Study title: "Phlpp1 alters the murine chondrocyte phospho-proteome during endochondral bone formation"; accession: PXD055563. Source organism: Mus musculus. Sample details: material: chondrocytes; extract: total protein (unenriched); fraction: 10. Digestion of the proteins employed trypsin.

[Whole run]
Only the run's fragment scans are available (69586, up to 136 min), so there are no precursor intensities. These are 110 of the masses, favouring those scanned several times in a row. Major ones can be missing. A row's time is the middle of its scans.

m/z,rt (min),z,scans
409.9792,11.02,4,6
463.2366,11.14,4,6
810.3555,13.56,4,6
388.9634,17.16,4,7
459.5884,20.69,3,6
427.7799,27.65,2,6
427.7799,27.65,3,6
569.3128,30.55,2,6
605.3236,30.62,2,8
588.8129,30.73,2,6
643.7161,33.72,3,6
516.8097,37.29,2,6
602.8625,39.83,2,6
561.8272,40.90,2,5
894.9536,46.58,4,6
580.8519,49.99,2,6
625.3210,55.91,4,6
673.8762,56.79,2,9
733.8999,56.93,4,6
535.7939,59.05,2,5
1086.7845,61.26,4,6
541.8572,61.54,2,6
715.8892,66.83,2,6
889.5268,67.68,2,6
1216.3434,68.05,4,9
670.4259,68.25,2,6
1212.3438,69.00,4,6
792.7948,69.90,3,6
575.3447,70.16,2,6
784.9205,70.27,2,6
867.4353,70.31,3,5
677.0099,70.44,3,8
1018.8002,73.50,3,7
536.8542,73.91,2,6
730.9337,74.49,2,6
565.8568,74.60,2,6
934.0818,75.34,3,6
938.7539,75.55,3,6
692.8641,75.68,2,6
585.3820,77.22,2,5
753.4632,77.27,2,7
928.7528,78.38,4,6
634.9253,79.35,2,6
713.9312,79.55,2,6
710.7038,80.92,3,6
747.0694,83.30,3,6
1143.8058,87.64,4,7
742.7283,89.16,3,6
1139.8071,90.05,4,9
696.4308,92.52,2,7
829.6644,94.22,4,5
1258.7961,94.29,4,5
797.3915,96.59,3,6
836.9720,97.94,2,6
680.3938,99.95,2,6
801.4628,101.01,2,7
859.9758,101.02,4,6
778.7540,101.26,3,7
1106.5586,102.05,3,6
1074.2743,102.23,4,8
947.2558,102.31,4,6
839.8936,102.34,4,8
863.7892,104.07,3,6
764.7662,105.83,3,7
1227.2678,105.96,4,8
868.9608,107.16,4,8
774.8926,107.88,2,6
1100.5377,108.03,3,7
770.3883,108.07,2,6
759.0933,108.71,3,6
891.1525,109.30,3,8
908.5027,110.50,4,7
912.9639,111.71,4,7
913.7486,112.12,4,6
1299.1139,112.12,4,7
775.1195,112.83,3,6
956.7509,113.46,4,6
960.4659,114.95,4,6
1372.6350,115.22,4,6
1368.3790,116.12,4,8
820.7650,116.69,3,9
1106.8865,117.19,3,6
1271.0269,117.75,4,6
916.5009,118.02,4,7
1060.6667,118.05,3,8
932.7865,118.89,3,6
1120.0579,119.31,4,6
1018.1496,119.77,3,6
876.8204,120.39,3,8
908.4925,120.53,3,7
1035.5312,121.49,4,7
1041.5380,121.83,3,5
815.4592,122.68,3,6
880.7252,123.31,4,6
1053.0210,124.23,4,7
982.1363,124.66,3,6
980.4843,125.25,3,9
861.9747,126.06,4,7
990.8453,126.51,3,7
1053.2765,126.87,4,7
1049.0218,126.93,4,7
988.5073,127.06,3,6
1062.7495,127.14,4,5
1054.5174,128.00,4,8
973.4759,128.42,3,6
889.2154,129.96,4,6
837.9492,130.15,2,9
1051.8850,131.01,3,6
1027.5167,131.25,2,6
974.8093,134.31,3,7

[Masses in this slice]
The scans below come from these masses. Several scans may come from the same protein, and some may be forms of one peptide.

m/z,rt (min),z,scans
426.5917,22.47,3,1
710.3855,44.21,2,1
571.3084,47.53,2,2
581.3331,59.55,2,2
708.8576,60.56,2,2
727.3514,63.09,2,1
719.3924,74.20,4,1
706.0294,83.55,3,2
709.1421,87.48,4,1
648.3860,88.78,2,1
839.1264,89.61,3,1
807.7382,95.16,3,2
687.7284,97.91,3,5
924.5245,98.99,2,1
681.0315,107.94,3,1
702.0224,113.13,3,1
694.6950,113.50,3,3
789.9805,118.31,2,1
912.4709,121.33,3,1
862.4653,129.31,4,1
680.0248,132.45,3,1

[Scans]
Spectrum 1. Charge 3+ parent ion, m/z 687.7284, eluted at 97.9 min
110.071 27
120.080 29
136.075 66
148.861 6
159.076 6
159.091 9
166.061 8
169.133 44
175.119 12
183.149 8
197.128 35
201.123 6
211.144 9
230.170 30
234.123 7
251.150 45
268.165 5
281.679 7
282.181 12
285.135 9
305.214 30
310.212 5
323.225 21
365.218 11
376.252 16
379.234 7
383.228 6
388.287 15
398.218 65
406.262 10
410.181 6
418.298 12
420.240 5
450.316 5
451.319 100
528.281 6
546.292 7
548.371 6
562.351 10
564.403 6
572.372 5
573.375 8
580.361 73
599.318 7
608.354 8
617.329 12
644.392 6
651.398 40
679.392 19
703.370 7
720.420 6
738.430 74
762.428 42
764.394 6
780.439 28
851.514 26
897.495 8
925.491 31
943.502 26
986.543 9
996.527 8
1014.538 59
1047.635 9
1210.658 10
Assignments: {"451.319": "y1", "580.361": "y2", "651.398": "y3", "738.430": "y4", "851.514": "y5", "1047.635": "y7", "251.150": "b2", "398.218": "b3", "608.354": "b5", "679.392": "b6", "780.439": "b7", "943.502": "b8", "1014.538": "b9", "1210.658": "b11", "562.351": "y2-H2O", "281.679": "y2-H2O++", "720.420": "y4-H2O", "897.495": "y14-NH3++", "762.428": "b7-H2O", "925.491": "b8-H2O", "996.527": "b9-H2O", "986.543": "a9", "159.076": "internal SA", "169.133": "internal PV-CO", "183.149": "internal PL-CO", "197.128": "internal PV", "201.123": "internal IS", "211.144": "internal PL", "268.165": "internal APV", "282.181": "internal PLA", "285.135": "internal HF", "310.212": "internal PVI", "383.228": "internal PLAT", "546.292": "internal PLATY", "617.329": "internal PLATYA", "110.071": "imm(H)", "120.080": "imm(F)", "136.075": "imm(Y)", "305.214": "intact tag"}
Peptide call: IHFPLATYAPVISAEK[TMTpro]
Conf.: 0.99
Protein: Tubulin alpha-1A chain (Tuba1a, P68369) (or a close relative)

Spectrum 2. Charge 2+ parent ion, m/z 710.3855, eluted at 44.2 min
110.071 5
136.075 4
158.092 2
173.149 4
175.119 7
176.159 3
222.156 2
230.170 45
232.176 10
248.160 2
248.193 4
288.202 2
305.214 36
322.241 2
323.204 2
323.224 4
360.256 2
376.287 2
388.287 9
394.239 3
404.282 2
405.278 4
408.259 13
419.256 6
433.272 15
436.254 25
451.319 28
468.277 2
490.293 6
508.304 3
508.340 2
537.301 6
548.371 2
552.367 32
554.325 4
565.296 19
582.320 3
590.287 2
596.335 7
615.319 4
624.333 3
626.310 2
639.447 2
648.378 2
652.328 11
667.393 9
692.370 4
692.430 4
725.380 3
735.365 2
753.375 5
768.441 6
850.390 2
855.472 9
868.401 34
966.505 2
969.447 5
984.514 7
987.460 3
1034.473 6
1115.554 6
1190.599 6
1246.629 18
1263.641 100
Assignments: {"451.319": "y1", "552.367": "y2", "667.393": "y3", "768.441": "y4", "855.472": "y5", "984.514": "y6", "436.254": "b1", "565.296": "b2", "652.328": "b3", "753.375": "b4", "868.401": "b5", "969.447": "b6", "966.505": "y6-H2O", "735.365": "b4-H2O", "850.390": "b5-H2O", "408.259": "a1", "537.301": "a2", "624.333": "a3", "725.380": "a4", "305.214": "intact tag"}
Peptide call: [TMTpro]-MESTDTK[TMTpro]
Conf.: 0.99
Protein: YTH domain-containing protein 1 (Ythdc1, E9Q5K9)

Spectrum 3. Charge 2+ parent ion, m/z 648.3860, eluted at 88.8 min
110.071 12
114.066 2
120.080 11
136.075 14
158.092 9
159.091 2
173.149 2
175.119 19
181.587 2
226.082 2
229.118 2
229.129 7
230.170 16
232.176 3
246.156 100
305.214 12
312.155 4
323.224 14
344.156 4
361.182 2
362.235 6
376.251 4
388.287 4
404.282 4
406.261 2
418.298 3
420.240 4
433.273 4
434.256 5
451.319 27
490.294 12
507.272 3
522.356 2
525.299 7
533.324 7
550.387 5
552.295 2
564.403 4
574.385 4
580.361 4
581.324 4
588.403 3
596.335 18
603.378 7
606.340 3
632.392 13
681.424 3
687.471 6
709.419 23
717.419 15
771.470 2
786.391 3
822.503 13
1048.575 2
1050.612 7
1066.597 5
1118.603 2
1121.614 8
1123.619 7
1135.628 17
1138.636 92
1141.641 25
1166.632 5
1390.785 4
Assignments: {"175.119": "y1", "246.156": "y2", "361.182": "y3", "822.503": "b4", "1050.612": "b6", "158.092": "y1-NH3", "229.129": "y2-NH3", "344.156": "y3-NH3", "120.080": "imm(F)", "305.214": "intact tag"}
Peptide call: EFLK[TMTpro]LDAR
Conf.: 0.70
Not ruled out: EFK[TMTpro]LLDAR 0.10
Protein: Transcriptional regulator ATRX (Atrx, Q61687), if the peptide is right

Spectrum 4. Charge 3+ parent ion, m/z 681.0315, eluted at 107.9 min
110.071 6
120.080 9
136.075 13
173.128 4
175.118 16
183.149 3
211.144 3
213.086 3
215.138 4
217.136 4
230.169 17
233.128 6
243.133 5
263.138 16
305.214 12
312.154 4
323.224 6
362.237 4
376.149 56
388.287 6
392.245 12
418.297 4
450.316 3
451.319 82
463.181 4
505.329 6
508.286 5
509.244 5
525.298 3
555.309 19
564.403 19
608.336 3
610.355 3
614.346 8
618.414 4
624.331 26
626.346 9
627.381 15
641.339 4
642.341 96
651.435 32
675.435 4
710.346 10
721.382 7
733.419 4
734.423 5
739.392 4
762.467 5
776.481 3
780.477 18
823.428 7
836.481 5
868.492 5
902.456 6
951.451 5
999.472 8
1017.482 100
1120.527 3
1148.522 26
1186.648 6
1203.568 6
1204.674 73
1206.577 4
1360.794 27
Assignments: {"451.319": "y1", "564.403": "y2", "651.435": "y3", "780.477": "y4", "392.245": "b1", "555.309": "b2", "642.341": "b3", "739.392": "b4", "902.456": "b5", "1017.482": "b6", "1148.522": "b7", "762.467": "y4-H2O", "624.331": "b3-H2O", "721.382": "b4-H2O", "999.472": "b6-H2O", "614.346": "a3", "1120.527": "a7", "215.138": "internal LE-CO", "243.133": "internal LE", "376.149": "internal PYD", "463.181": "internal SPYD", "136.075": "imm(Y)", "305.214": "intact tag"}
Peptide call: [TMTpro]-SYSPYDMLESIK[TMTpro]
Conf.: 0.99
Protein: Annexin A2 (Anxa2, P07356)

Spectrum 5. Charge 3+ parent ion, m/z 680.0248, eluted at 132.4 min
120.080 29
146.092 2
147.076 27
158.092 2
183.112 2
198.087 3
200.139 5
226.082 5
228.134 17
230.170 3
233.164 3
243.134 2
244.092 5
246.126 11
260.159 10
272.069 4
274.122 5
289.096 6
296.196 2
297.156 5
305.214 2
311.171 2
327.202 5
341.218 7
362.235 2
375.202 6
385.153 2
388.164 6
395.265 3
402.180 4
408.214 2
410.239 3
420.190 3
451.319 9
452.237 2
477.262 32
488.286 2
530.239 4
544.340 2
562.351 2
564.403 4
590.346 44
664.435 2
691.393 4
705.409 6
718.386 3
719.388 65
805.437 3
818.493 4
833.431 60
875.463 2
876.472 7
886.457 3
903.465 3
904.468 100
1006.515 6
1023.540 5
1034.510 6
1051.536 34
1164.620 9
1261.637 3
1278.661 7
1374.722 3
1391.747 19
Assignments: {"147.076": "y1", "260.159": "y2", "420.190": "y3", "362.235": "b1", "477.262": "b2", "590.346": "b3", "719.388": "b4", "833.431": "b5", "904.468": "b6", "1051.536": "b7", "1164.620": "b8", "1278.661": "b9", "1391.747": "b10", "243.134": "y2-NH3", "402.180": "y3-H2O", "530.239": "y4-H2O", "886.457": "b6-H2O", "1034.510": "b7-NH3", "1261.637": "b9-NH3", "1374.722": "b10-NH3", "562.351": "a3", "691.393": "a4", "805.437": "a5", "876.472": "a6", "1023.540": "a7", "200.139": "internal LN-CO", "226.082": "internal EN-H2O", "228.134": "internal LN", "244.092": "internal EN", "246.126": "internal C[Carbamidomethyl]I-CO", "274.122": "internal C[Carbamidomethyl]I", "289.096": "internal QC[Carbamidomethyl]", "327.202": "internal NLV", "341.218": "internal LNL", "375.202": "internal FLN", "388.164": "internal VQC[Carbamidomethyl]", "488.286": "internal FLNL", "120.080": "imm(F)", "305.214": "intact tag"}
Peptide call: [TMTpro]-GDLENAFLNLVQC[Carbamidomethyl]IQ
Conf.: 0.99
Protein: Annexin A2 (Anxa2, P07356)

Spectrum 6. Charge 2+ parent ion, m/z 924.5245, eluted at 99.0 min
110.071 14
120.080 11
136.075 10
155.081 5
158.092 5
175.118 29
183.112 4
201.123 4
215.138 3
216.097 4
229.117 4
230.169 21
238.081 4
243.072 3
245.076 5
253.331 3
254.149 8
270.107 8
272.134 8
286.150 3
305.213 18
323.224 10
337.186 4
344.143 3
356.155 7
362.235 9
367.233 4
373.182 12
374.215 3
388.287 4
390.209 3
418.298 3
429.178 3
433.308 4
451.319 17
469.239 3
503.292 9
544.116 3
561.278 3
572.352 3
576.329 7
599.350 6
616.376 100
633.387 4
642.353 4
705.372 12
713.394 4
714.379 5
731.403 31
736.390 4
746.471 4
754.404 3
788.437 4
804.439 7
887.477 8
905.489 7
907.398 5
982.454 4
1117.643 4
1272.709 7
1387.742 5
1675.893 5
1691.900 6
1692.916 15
Assignments: {"175.118": "y1", "390.209": "y3", "503.292": "y4", "616.376": "y5", "731.403": "y6", "1272.709": "y11", "1387.742": "y12", "362.235": "b1", "576.329": "b3", "705.372": "b4", "804.439": "b5", "905.489": "b6", "1117.643": "b8", "158.092": "y1-NH3", "272.134": "y2-NH3", "373.182": "y3-NH3", "599.350": "y5-NH3", "713.394": "y6-H2O", "714.379": "y6-NH3", "887.477": "b6-H2O", "433.308": "a2", "183.112": "internal VT-H2O", "201.123": "internal VT", "215.138": "internal TI", "216.097": "internal TN", "229.117": "internal EV", "245.076": "internal DE", "344.143": "internal VDE", "305.213": "intact tag"}
Peptide call: [TMTpro]-GVDEVTIVN[Deamidated]ILTNR
Conf.: 0.99
Protein: Annexin A2 (Anxa2, P07356)

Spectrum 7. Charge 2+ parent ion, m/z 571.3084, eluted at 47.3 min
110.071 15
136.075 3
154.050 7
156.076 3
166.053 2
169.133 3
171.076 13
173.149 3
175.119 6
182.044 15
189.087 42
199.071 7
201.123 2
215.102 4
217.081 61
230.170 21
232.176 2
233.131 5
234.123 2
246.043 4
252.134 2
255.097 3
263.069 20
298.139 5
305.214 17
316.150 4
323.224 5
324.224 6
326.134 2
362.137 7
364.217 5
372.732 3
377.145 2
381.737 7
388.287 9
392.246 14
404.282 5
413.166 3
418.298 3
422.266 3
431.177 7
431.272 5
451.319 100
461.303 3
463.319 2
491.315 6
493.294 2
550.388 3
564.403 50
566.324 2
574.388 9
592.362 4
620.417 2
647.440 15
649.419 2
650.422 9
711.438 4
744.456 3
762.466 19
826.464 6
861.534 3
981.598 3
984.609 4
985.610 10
Assignments: {"451.319": "y1", "564.403": "y2", "711.438": "y3", "826.464": "y4", "217.081": "b2", "316.150": "b3", "431.177": "b4", "647.440": "y3-CH4SO", "762.466": "y4-CH4SO", "861.534": "y5-CH4SO", "199.071": "b2-H2O", "298.139": "b3-H2O", "413.166": "b4-H2O", "189.087": "a2", "215.102": "internal VD", "263.069": "internal DM[Oxidation]", "362.137": "internal VDM[Oxidation]", "305.214": "intact tag"}
Peptide call: SEVDM[Oxidation]LK[TMTpro]
Conf.: 0.99
Protein: Annexin A2 (Anxa2, P07356)

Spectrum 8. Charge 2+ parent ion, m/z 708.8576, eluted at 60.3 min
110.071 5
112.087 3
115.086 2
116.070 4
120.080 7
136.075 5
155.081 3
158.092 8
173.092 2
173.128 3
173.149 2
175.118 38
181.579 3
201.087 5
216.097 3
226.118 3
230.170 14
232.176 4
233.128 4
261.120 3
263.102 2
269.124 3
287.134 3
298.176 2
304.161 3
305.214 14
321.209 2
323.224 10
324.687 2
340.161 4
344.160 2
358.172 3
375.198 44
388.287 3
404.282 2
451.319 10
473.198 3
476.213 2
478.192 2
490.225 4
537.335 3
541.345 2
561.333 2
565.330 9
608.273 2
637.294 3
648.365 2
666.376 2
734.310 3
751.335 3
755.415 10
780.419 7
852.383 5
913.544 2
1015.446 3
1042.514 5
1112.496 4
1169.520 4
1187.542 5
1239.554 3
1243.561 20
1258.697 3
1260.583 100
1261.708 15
Assignments: {"175.118": "y1", "304.161": "y2", "375.198": "y3", "490.225": "y4", "637.294": "y5", "751.335": "y6", "852.383": "y7", "1015.446": "y8", "565.330": "b2", "666.376": "b3", "780.419": "b4", "1042.514": "b6", "158.092": "y1-NH3", "287.134": "y2-NH3", "358.172": "y3-NH3", "473.198": "y4-NH3", "734.310": "y6-NH3", "648.365": "b3-H2O", "537.335": "a2", "478.192": "internal TNFD", "112.087": "imm(R-NH3)", "120.080": "imm(F)", "136.075": "imm(Y)", "305.214": "intact tag"}
Peptide call: [TMTpro]-PYTNFDAER
Conf.: 0.99
Protein: Annexin A2 (Anxa2, P07356)

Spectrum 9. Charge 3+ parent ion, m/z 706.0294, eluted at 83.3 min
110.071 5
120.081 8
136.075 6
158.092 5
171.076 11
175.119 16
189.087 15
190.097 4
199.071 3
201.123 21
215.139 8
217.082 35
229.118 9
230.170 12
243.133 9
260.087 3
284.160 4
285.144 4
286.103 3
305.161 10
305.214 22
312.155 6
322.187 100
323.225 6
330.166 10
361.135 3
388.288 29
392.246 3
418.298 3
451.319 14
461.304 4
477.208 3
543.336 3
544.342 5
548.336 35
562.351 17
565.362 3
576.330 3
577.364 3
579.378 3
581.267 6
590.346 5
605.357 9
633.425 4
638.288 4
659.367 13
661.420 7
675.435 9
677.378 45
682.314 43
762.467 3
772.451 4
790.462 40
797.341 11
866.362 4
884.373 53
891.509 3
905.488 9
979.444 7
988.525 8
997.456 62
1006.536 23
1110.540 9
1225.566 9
Assignments: {"175.119": "y1", "322.187": "y2", "581.267": "y5", "682.314": "y6", "797.341": "y7", "884.373": "y8", "997.456": "y9", "1110.540": "y10", "1225.566": "y11", "217.082": "b2", "330.166": "b3", "891.509": "b5", "1006.536": "b6", "158.092": "y1-NH3", "305.161": "y2-NH3", "477.208": "y4-NH3", "866.362": "y8-H2O", "979.444": "y9-H2O", "199.071": "b2-H2O", "312.155": "b3-H2O", "988.525": "b6-H2O", "189.087": "a2", "201.123": "internal IS", "215.139": "internal LE-CO", "229.118": "internal DL", "243.133": "internal LE", "260.087": "internal SGD", "361.135": "internal DTSG", "544.342": "internal EK[TMTpro]-H2O", "548.336": "internal K[TMTpro]D", "562.351": "internal EK[TMTpro]", "659.367": "internal EK[TMTpro]D-H2O", "661.420": "internal K[TMTpro]DI", "675.435": "internal LEK[TMTpro]", "677.378": "internal EK[TMTpro]D", "790.462": "internal DLEK[TMTpro]", "120.081": "imm(F)", "305.214": "intact tag"}
Peptide call: TDLEK[TMTpro]DIISDTSGDFR
Conf.: 0.99
Protein: Annexin A2 (Anxa2, P07356)

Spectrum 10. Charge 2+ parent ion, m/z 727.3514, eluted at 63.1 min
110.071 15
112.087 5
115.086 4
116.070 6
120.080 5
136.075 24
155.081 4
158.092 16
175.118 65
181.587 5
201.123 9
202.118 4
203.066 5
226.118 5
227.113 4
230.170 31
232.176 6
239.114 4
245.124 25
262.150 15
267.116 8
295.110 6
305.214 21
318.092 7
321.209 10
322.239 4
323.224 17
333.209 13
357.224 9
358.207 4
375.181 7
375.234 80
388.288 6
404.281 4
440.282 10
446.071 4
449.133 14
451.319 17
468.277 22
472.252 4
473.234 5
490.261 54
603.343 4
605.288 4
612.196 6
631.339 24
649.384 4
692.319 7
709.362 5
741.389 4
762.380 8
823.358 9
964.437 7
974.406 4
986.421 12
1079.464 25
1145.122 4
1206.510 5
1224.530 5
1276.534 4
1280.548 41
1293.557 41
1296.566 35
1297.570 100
Assignments: {"175.118": "y1", "262.150": "y2", "375.234": "y3", "490.261": "y4", "605.288": "y5", "692.319": "y6", "823.358": "y7", "986.421": "y8", "468.277": "b1", "631.339": "b2", "762.380": "b3", "964.437": "b5", "1079.464": "b6", "158.092": "y1-NH3", "245.124": "y2-NH3", "357.224": "y3-H2O", "358.207": "y3-NH3", "472.252": "y4-H2O", "473.234": "y4-NH3", "440.282": "a1", "603.343": "a2", "201.123": "internal IS", "203.066": "internal SD", "267.116": "internal YM-CO", "295.110": "internal YM", "318.092": "internal SDD", "449.133": "internal MSDD", "112.087": "imm(R-NH3)", "136.075": "imm(Y)", "305.214": "intact tag"}
Peptide call: [TMTpro]-YYMSDDISR
Conf.: 0.99
Protein: Transcriptional regulator ATRX (Atrx, Q61687)

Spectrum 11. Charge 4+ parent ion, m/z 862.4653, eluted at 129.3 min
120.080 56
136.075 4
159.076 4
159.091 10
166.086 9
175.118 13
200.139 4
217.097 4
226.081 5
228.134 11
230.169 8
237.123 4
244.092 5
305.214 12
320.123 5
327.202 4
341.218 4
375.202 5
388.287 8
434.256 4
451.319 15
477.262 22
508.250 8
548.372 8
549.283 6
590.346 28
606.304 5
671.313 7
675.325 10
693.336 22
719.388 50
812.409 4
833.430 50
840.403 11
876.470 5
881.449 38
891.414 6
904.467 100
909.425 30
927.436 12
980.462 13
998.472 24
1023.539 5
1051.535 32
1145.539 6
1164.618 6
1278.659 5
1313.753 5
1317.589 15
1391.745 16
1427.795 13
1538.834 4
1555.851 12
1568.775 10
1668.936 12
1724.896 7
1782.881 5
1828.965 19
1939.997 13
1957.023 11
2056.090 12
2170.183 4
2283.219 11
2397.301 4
Relative to scan 5, the neutral mass is about 1408.78 Da heavier. The peaks in common include scan 5's b3, b4, b5, b6, b7, b8, b9 and b10. Moved by the same mass: that scan's y1 to 1555.851 (y10 here), y2 to 1668.936 (y11 here), y3 to 1828.965 (y12 here).
Assignments: {"175.118": "y1", "508.250": "y4", "671.313": "y5", "881.449": "y7", "1313.753": "y8", "1427.795": "y9", "1555.851": "y10", "1668.936": "y11", "1828.965": "y12", "1957.023": "y13", "2056.090": "y14", "2283.219": "y16", "477.262": "b2", "590.346": "b3", "719.388": "b4", "833.430": "b5", "904.467": "b6", "1051.535": "b7", "1164.618": "b8", "1278.659": "b9", "1391.745": "b10", "1538.834": "y10-NH3", "1939.997": "y13-NH3", "876.470": "a6", "1023.539": "a7", "200.139": "internal LN-CO", "226.081": "internal EN-H2O", "228.134": "internal LN", "244.092": "internal EN", "327.202": "internal NLV", "341.218": "internal LNL", "375.202": "internal FLN", "120.080": "imm(F)", "136.075": "imm(Y)", "305.214": "intact tag"}
Peptide call: [TMTpro]-GDLENAFLNLVQC[Carbamidomethyl]IQNK[TMTpro]PLYFADR
Conf.: 0.99
Protein: Annexin A2 (Anxa2, P07356)

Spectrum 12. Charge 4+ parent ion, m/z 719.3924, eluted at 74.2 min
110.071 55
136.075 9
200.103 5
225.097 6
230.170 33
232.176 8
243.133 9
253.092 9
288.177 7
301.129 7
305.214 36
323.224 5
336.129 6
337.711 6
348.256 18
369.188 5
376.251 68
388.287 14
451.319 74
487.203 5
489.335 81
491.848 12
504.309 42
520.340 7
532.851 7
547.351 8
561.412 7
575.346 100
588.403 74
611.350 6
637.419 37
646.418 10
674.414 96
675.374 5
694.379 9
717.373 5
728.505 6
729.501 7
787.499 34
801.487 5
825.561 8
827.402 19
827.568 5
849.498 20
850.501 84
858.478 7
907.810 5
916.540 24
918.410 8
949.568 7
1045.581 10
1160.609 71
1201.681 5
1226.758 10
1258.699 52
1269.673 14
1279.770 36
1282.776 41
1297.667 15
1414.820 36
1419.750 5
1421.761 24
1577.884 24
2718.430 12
Assignments: {"451.319": "y1", "491.848": "y3++", "1226.758": "y5", "1414.820": "y7", "1577.884": "y8", "376.251": "b1", "504.309": "b2", "575.346": "b3", "674.414": "b4", "787.499": "b5", "916.540": "b6", "1045.581": "b7", "1160.609": "b8", "1297.667": "b9", "348.256": "a1", "547.351": "a3", "646.418": "a4", "1269.673": "a9", "200.103": "internal QA", "225.097": "internal DH-CO", "243.133": "internal LE", "253.092": "internal DH", "301.129": "internal HY", "487.203": "internal LEED", "110.071": "imm(H)", "136.075": "imm(Y)", "305.214": "intact tag"}
Peptide call: [TMTpro]-AQAVLEEDHYGMEDVK[TMTpro]K[TMTpro]
Conf.: 0.99
Protein: Lon protease homolog, mitochondrial (Lonp1, Q8CGK3)

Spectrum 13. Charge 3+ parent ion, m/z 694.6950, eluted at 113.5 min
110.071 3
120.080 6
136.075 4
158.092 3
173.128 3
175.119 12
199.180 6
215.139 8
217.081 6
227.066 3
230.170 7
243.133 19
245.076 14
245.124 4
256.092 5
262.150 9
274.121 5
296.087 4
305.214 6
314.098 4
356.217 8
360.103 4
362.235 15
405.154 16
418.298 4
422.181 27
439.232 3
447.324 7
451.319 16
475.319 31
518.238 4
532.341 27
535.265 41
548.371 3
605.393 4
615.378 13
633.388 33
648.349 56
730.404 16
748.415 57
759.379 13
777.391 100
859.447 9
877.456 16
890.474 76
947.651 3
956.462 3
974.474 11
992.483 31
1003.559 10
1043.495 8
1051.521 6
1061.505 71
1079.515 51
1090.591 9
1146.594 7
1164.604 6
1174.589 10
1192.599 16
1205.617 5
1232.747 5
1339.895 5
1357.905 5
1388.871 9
Assignments: {"175.119": "y1", "262.150": "y2", "422.181": "y3", "535.265": "y4", "648.349": "y5", "777.391": "y6", "890.474": "y7", "1003.559": "y8", "1090.591": "y9", "1205.617": "y10", "362.235": "b1", "475.319": "b2", "532.341": "b3", "633.388": "b4", "748.415": "b5", "877.456": "b6", "992.483": "b7", "1079.515": "b8", "1192.599": "b9", "158.092": "y1-NH3", "245.124": "y2-NH3", "405.154": "y3-NH3", "518.238": "y4-NH3", "759.379": "y6-H2O", "615.378": "b4-H2O", "730.404": "b5-H2O", "859.447": "b6-H2O", "974.474": "b7-H2O", "1061.505": "b8-H2O", "1174.589": "b9-H2O", "447.324": "a2", "605.393": "a4", "1051.521": "a8", "1164.604": "a9", "215.139": "internal IE-CO", "217.081": "internal TD", "227.066": "internal DE-H2O", "243.133": "internal IE", "245.076": "internal DE", "274.121": "internal IC[Carbamidomethyl]", "356.217": "internal LIE", "360.103": "internal DED", "305.214": "intact tag"}
Peptide call: [TMTpro]-GLGTDEDSLIEIIC[Carbamidomethyl]SR
Conf.: 0.99
Protein: Annexin A2 (Anxa2, P07356)

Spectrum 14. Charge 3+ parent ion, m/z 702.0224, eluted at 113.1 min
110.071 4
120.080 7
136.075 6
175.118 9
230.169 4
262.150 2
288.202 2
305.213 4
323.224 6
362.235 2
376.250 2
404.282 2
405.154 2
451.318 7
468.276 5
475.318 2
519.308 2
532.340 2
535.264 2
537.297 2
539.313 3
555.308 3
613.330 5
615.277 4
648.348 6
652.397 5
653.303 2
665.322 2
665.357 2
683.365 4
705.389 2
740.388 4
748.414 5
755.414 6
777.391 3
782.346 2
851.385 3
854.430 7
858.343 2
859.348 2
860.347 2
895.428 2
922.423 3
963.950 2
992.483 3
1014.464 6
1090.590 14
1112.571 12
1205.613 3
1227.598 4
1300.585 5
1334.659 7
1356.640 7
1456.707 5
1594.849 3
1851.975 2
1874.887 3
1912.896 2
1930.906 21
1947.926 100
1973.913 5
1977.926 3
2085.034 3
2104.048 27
Relative to scan 13, the neutral mass is about 21.98 Da heavier. Recurring here: scan 13's b3, b5, y1, y2, y4, y5, y6 and y9. Shifted by that mass: that scan's b7 to 1014.464, y10 to 1227.598.
Assignments: {"175.118": "y1", "262.150": "y2", "535.264": "y4", "648.348": "y5", "777.391": "y6", "1090.590": "y9", "1227.598": "y10", "1356.640": "y11", "362.235": "b1", "475.318": "b2", "532.340": "b3", "748.414": "b5", "1014.464": "b7", "1456.707": "b11", "405.154": "y3-NH3", "2104.048": "parent", "305.213": "intact tag"}
Peptide call: [TMTpro]-GLGTDEDSLIEIIC[Carbamidomethyl]SR with a sodium ion in place of a proton (+21.982 Da); the site is not settled
Conf.: 0.90
Protein: Annexin A2 (Anxa2, P07356)

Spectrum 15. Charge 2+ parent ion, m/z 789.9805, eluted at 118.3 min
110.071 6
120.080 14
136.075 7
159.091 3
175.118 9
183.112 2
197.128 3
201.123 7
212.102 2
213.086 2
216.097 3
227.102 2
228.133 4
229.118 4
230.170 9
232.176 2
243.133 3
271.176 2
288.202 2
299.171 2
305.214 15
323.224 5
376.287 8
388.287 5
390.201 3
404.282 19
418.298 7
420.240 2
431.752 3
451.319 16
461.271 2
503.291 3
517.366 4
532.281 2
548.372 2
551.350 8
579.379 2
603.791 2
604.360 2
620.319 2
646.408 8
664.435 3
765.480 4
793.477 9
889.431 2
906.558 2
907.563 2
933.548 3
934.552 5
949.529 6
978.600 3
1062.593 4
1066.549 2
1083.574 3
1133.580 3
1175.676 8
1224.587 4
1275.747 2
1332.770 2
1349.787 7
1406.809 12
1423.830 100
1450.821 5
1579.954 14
Assignments: {"175.118": "y1", "288.202": "y2", "503.291": "y4", "933.548": "y8", "1062.593": "y9", "1175.676": "y10", "404.282": "b1", "517.366": "b2", "646.408": "b3", "793.477": "b4", "906.558": "b5", "271.176": "y2-NH3", "376.287": "a1", "765.480": "a4", "390.201": "internal LEF", "120.080": "imm(F)", "305.214": "intact tag", "907.563": "b5 iso1"}
Peptide call: [TMTpro]-VLEFIAVSQLR
Conf.: 0.99
Protein: Lon protease homolog, mitochondrial (Lonp1, Q8CGK3)

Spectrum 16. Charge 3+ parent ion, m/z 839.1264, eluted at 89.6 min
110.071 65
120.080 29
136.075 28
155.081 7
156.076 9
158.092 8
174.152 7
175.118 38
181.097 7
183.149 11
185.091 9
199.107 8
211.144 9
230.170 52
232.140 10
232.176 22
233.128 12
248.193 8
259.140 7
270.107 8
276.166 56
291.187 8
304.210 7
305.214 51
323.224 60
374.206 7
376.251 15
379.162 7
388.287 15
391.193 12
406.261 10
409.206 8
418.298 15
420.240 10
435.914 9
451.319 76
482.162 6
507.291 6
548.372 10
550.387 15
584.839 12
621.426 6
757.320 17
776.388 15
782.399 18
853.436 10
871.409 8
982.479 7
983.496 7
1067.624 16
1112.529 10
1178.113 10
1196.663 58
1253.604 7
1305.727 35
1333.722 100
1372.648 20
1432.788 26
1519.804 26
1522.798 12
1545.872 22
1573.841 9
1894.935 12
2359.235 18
Assignments: {"451.319": "y1", "550.387": "y2", "621.426": "y3", "406.261": "b1", "782.399": "b4", "853.436": "b5", "982.479": "b6", "1253.604": "b8", "776.388": "b11++", "1894.935": "b14", "983.496": "b15++", "120.080": "imm(F)", "305.214": "intact tag"}
Peptide call: [TMTpro]-TNFDAERDALNIETAVK[TMTpro]
Conf.: 0.99
Protein: Annexin A2 (Anxa2, P07356)

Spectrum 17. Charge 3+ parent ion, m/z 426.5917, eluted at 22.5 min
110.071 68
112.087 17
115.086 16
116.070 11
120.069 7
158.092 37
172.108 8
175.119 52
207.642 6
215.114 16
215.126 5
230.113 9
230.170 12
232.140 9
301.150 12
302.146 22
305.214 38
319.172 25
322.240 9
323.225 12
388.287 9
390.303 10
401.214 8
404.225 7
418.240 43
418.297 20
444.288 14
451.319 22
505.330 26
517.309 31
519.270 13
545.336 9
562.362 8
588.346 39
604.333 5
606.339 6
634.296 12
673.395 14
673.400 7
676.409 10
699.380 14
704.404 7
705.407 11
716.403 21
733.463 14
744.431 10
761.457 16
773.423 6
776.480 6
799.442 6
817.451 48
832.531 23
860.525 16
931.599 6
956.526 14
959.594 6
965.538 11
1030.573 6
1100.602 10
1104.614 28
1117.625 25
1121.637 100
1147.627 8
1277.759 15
Assignments: {"175.119": "y1", "232.140": "y2", "319.172": "y3", "418.240": "y4", "517.309": "y5", "588.346": "y6", "716.403": "y7", "817.451": "y8", "562.362": "b2", "761.457": "b4", "860.525": "b5", "959.594": "b6", "158.092": "y1-NH3", "215.114": "y2-NH3", "302.146": "y3-NH3", "401.214": "y4-NH3", "699.380": "y7-NH3", "799.442": "y8-H2O", "545.336": "b2-NH3", "673.395": "b3-NH3", "744.431": "b4-NH3", "733.463": "a4", "832.531": "a5", "931.599": "a6", "1277.759": "parent", "301.150": "internal TQA", "112.087": "imm(R-NH3)", "305.214": "intact tag"}
Peptide call: [TMTpro]-RTQAVVSGR
Conf.: 0.99
Protein: YTH domain-containing protein 1 (Ythdc1, E9Q5K9)

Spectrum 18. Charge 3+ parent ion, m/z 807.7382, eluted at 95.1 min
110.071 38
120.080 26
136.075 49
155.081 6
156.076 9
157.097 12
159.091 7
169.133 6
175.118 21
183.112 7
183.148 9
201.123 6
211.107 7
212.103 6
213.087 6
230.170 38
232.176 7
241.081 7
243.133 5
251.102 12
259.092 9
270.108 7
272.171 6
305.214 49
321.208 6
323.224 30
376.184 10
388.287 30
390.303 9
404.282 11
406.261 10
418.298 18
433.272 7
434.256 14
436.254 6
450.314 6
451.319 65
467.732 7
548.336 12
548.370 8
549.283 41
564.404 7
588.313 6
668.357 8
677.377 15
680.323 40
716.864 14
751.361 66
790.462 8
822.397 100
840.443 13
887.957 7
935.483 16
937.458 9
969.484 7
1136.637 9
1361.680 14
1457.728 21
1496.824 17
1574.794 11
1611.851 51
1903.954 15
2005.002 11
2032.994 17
Assignments: {"434.256": "b1", "549.283": "b2", "680.323": "b3", "751.361": "b4", "822.397": "b5", "935.483": "b6", "1496.824": "b8", "1611.851": "b9", "887.957": "b10++", "1903.954": "b11", "2032.994": "b12", "406.261": "a1", "2005.002": "a12", "677.377": "internal EK[TMTpro]D", "790.462": "internal LEK[TMTpro]D", "840.443": "internal EK[TMTpro]DY", "136.075": "imm(Y)", "305.214": "intact tag"}
Peptide call: [TMTpro]-EDMAALEK[TMTpro]DYEEVGVD
Conf.: 0.99
Protein: Tubulin alpha-1A chain (Tuba1a, P68369) (or a close relative)

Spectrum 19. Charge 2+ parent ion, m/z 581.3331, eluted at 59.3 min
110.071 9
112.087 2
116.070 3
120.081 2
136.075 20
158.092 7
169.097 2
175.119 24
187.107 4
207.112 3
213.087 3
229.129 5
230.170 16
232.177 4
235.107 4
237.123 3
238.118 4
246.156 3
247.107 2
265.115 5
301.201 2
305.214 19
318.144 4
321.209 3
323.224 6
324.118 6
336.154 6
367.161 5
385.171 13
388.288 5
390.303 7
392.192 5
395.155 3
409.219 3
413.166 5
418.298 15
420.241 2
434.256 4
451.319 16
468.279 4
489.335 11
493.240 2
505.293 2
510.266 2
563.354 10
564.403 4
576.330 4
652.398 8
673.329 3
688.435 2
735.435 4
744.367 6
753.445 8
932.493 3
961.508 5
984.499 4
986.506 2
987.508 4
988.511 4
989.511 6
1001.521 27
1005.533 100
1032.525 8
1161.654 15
Assignments: {"175.119": "y1", "246.156": "y2", "409.219": "y3", "510.266": "y4", "673.329": "y5", "744.367": "y6", "418.298": "b1", "489.335": "b2", "652.398": "b3", "753.445": "b4", "158.092": "y1-NH3", "229.129": "y2-NH3", "392.192": "y3-NH3", "493.240": "y4-NH3", "735.435": "b4-H2O", "390.303": "a1", "1161.654": "parent", "318.144": "internal AYT-H2O", "336.154": "internal AYT", "112.087": "imm(R-NH3)", "136.075": "imm(Y)", "305.214": "intact tag"}
Peptide call: [TMTpro]-IAYTYAR
Conf.: 0.99
Protein: Lon protease homolog, mitochondrial (Lonp1, Q8CGK3)

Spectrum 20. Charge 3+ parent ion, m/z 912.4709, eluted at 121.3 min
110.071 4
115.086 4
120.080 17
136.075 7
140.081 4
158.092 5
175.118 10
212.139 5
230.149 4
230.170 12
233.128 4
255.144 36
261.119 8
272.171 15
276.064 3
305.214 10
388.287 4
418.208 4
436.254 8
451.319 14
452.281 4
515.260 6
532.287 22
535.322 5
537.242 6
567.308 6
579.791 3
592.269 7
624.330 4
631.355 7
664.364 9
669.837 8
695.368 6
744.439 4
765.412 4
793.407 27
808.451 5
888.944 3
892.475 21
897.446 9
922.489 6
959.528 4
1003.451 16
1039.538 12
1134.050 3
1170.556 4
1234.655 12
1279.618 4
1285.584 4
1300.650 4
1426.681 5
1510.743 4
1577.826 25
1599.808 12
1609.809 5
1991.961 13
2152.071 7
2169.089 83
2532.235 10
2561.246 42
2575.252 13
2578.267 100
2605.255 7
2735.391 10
Assignments: {"175.118": "y1", "272.171": "y2", "532.287": "y4", "631.355": "y5", "744.439": "y6", "959.528": "y8", "1234.655": "y10", "1577.826": "y13", "2169.089": "y19", "452.281": "b1", "567.308": "b2", "624.330": "b3", "695.368": "b4", "808.451": "b5", "922.489": "b6", "1991.961": "b15", "158.092": "y1-NH3", "255.144": "y2-NH3", "418.208": "y3-NH3", "515.260": "y4-NH3", "2152.071": "y19-NH3", "1134.050": "y20-NH3++", "2735.391": "parent", "120.080": "imm(F)", "136.075": "imm(Y)", "305.214": "intact tag"}
Peptide call: [TMTpro]-FDGALNVDLTEFQTNLVPYPR, carrying a sodium ion in place of a proton (+21.982 Da) at an undetermined site
Conf.: 0.90
Protein: Tubulin alpha-1A chain (Tuba1a, P68369) (or a close relative)

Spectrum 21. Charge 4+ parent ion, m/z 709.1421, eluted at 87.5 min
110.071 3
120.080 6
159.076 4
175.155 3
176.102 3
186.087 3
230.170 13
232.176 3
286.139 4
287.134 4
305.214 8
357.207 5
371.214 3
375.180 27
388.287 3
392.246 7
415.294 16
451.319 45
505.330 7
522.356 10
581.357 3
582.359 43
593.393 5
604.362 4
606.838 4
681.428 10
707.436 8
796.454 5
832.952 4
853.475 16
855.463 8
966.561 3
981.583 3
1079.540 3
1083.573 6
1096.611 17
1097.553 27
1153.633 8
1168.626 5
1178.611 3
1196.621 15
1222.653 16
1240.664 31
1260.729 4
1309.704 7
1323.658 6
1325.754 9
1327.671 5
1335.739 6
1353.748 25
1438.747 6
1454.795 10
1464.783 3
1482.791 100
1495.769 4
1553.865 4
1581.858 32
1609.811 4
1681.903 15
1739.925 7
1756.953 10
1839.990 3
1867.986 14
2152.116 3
Assignments: {"451.319": "y1", "582.359": "y2", "681.428": "y3", "796.454": "y4", "853.475": "y5", "966.561": "y6", "981.583": "b3", "1096.611": "b4", "1153.633": "b5", "1240.664": "b6", "1353.748": "b7", "1482.791": "b8", "1581.858": "b9", "1739.925": "b11", "1867.986": "b12", "1222.653": "b6-H2O", "1335.739": "b7-H2O", "1464.783": "b8-H2O", "832.952": "b10-H2O++", "1325.754": "a7", "1454.795": "a8", "1553.865": "a9", "1839.990": "a12", "159.076": "internal TG", "186.087": "internal GQ", "286.139": "internal LGD", "287.134": "internal TGQ", "305.214": "intact tag"}
Peptide call: [TMTpro]-EDK[TMTpro]DGSLEVTGQLGDVMK[TMTpro]
Conf.: 0.99
Protein: Lon protease homolog, mitochondrial (Lonp1, Q8CGK3)

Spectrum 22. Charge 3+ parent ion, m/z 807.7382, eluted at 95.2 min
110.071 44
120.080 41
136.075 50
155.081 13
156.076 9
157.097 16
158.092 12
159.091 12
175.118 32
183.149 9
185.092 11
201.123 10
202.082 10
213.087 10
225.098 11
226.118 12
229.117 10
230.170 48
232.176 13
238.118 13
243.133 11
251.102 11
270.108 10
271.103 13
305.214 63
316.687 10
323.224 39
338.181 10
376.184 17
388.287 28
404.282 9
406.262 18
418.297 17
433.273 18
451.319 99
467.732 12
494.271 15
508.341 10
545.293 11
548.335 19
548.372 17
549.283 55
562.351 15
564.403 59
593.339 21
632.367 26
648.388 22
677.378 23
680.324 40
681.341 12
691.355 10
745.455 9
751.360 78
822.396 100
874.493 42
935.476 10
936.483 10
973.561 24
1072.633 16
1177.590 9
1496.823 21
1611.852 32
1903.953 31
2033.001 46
Same precursor as scan 18 and at about the same time. The peaks in common include that scan's b3, b4, b5, b6, b8, b9, b11 and b12.
Assignments: {"549.283": "b2", "680.324": "b3", "751.360": "b4", "822.396": "b5", "935.476": "b6", "1496.823": "b8", "1611.852": "b9", "1903.953": "b11", "2033.001": "b12", "406.262": "a1", "677.378": "internal EK[TMTpro]D", "136.075": "imm(Y)", "305.214": "intact tag", "936.483": "b6 iso1"}
Peptide call: [TMTpro]-EDMAALEK[TMTpro]DYEEVGVD
Conf.: 0.99
Protein: Tubulin alpha-1A chain (Tuba1a, P68369) (or a close relative)

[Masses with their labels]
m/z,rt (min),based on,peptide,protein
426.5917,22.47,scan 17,[TMTpro]-RTQAVVSGR,Ythdc1
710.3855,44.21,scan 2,[TMTpro]-MESTDTK[TMTpro],Ythdc1
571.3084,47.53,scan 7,SEVDM[Oxidation]LK[TMTpro],Anxa2
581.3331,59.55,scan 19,[TMTpro]-IAYTYAR,Lonp1
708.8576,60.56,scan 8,[TMTpro]-PYTNFDAER,Anxa2
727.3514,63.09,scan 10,[TMTpro]-YYMSDDISR,Atrx
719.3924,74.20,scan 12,[TMTpro]-AQAVLEEDHYGMEDVK[TMTpro]K[TMTpro],Lonp1
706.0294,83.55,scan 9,TDLEK[TMTpro]DIISDTSGDFR,Anxa2
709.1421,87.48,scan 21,[TMTpro]-EDK[TMTpro]DGSLEVTGQLGDVMK[TMTpro],Lonp1
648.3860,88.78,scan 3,EFLK[TMTpro]LDAR (uncertain),"Atrx, if the peptide is right"
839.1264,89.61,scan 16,[TMTpro]-TNFDAERDALNIETAVK[TMTpro],Anxa2
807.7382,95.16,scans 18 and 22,[TMTpro]-EDMAALEK[TMTpro]DYEEVGVD,Tuba1a (or a close relative)
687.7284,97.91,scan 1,IHFPLATYAPVISAEK[TMTpro],Tuba1a (or a close relative)
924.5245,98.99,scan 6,[TMTpro]-GVDEVTIVN[Deamidated]ILTNR,Anxa2
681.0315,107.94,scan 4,[TMTpro]-SYSPYDMLESIK[TMTpro],Anxa2
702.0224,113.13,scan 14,"[TMTpro]-GLGTDEDSLIEIIC[Carbamidomethyl]SR and a sodium ion in place of a proton (+21.982 Da), position not fixed by the fragments",Anxa2
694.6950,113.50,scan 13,[TMTpro]-GLGTDEDSLIEIIC[Carbamidomethyl]SR,Anxa2
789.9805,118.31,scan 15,[TMTpro]-VLEFIAVSQLR,Lonp1
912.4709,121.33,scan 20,"[TMTpro]-FDGALNVDLTEFQTNLVPYPR plus a sodium ion in place of a proton (+21.982 Da), site not determined",Tuba1a (or a close relative)
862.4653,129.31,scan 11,[TMTpro]-GDLENAFLNLVQC[Carbamidomethyl]IQNK[TMTpro]PLYFADR,Anxa2
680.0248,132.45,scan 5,[TMTpro]-GDLENAFLNLVQC[Carbamidomethyl]IQ,Anxa2

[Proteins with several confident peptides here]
- Scans 1, 18, 20 and 22: 3 peptides of Tubulin alpha-1A chain (Tuba1a, P68369). These scans cover residues 244-280 and 423-438 of its 451 residues. Each could also come from a close relative.
- Scans 2 and 17: 2 peptides of YTH domain-containing protein 1 (Ythdc1, E9Q5K9). These scans cover residues 52-58 and 675-683 of its 736 residues.
- Scans 4, 5, 6, 7, 8, 9, 11, 13, 14 and 16: 9 peptides of Annexin A2 (Anxa2, P07356). These scans cover residues 29-47, 50-63, 120-135, 153-168, 234-245, 250-273 and 296-302 of its 339 residues.
- Scans 12, 15, 19 and 21: 4 peptides of Lon protease homolog, mitochondrial (Lonp1, Q8CGK3). These scans cover residues 472-488, 490-500, 783-800 and 805-811 of its 949 residues.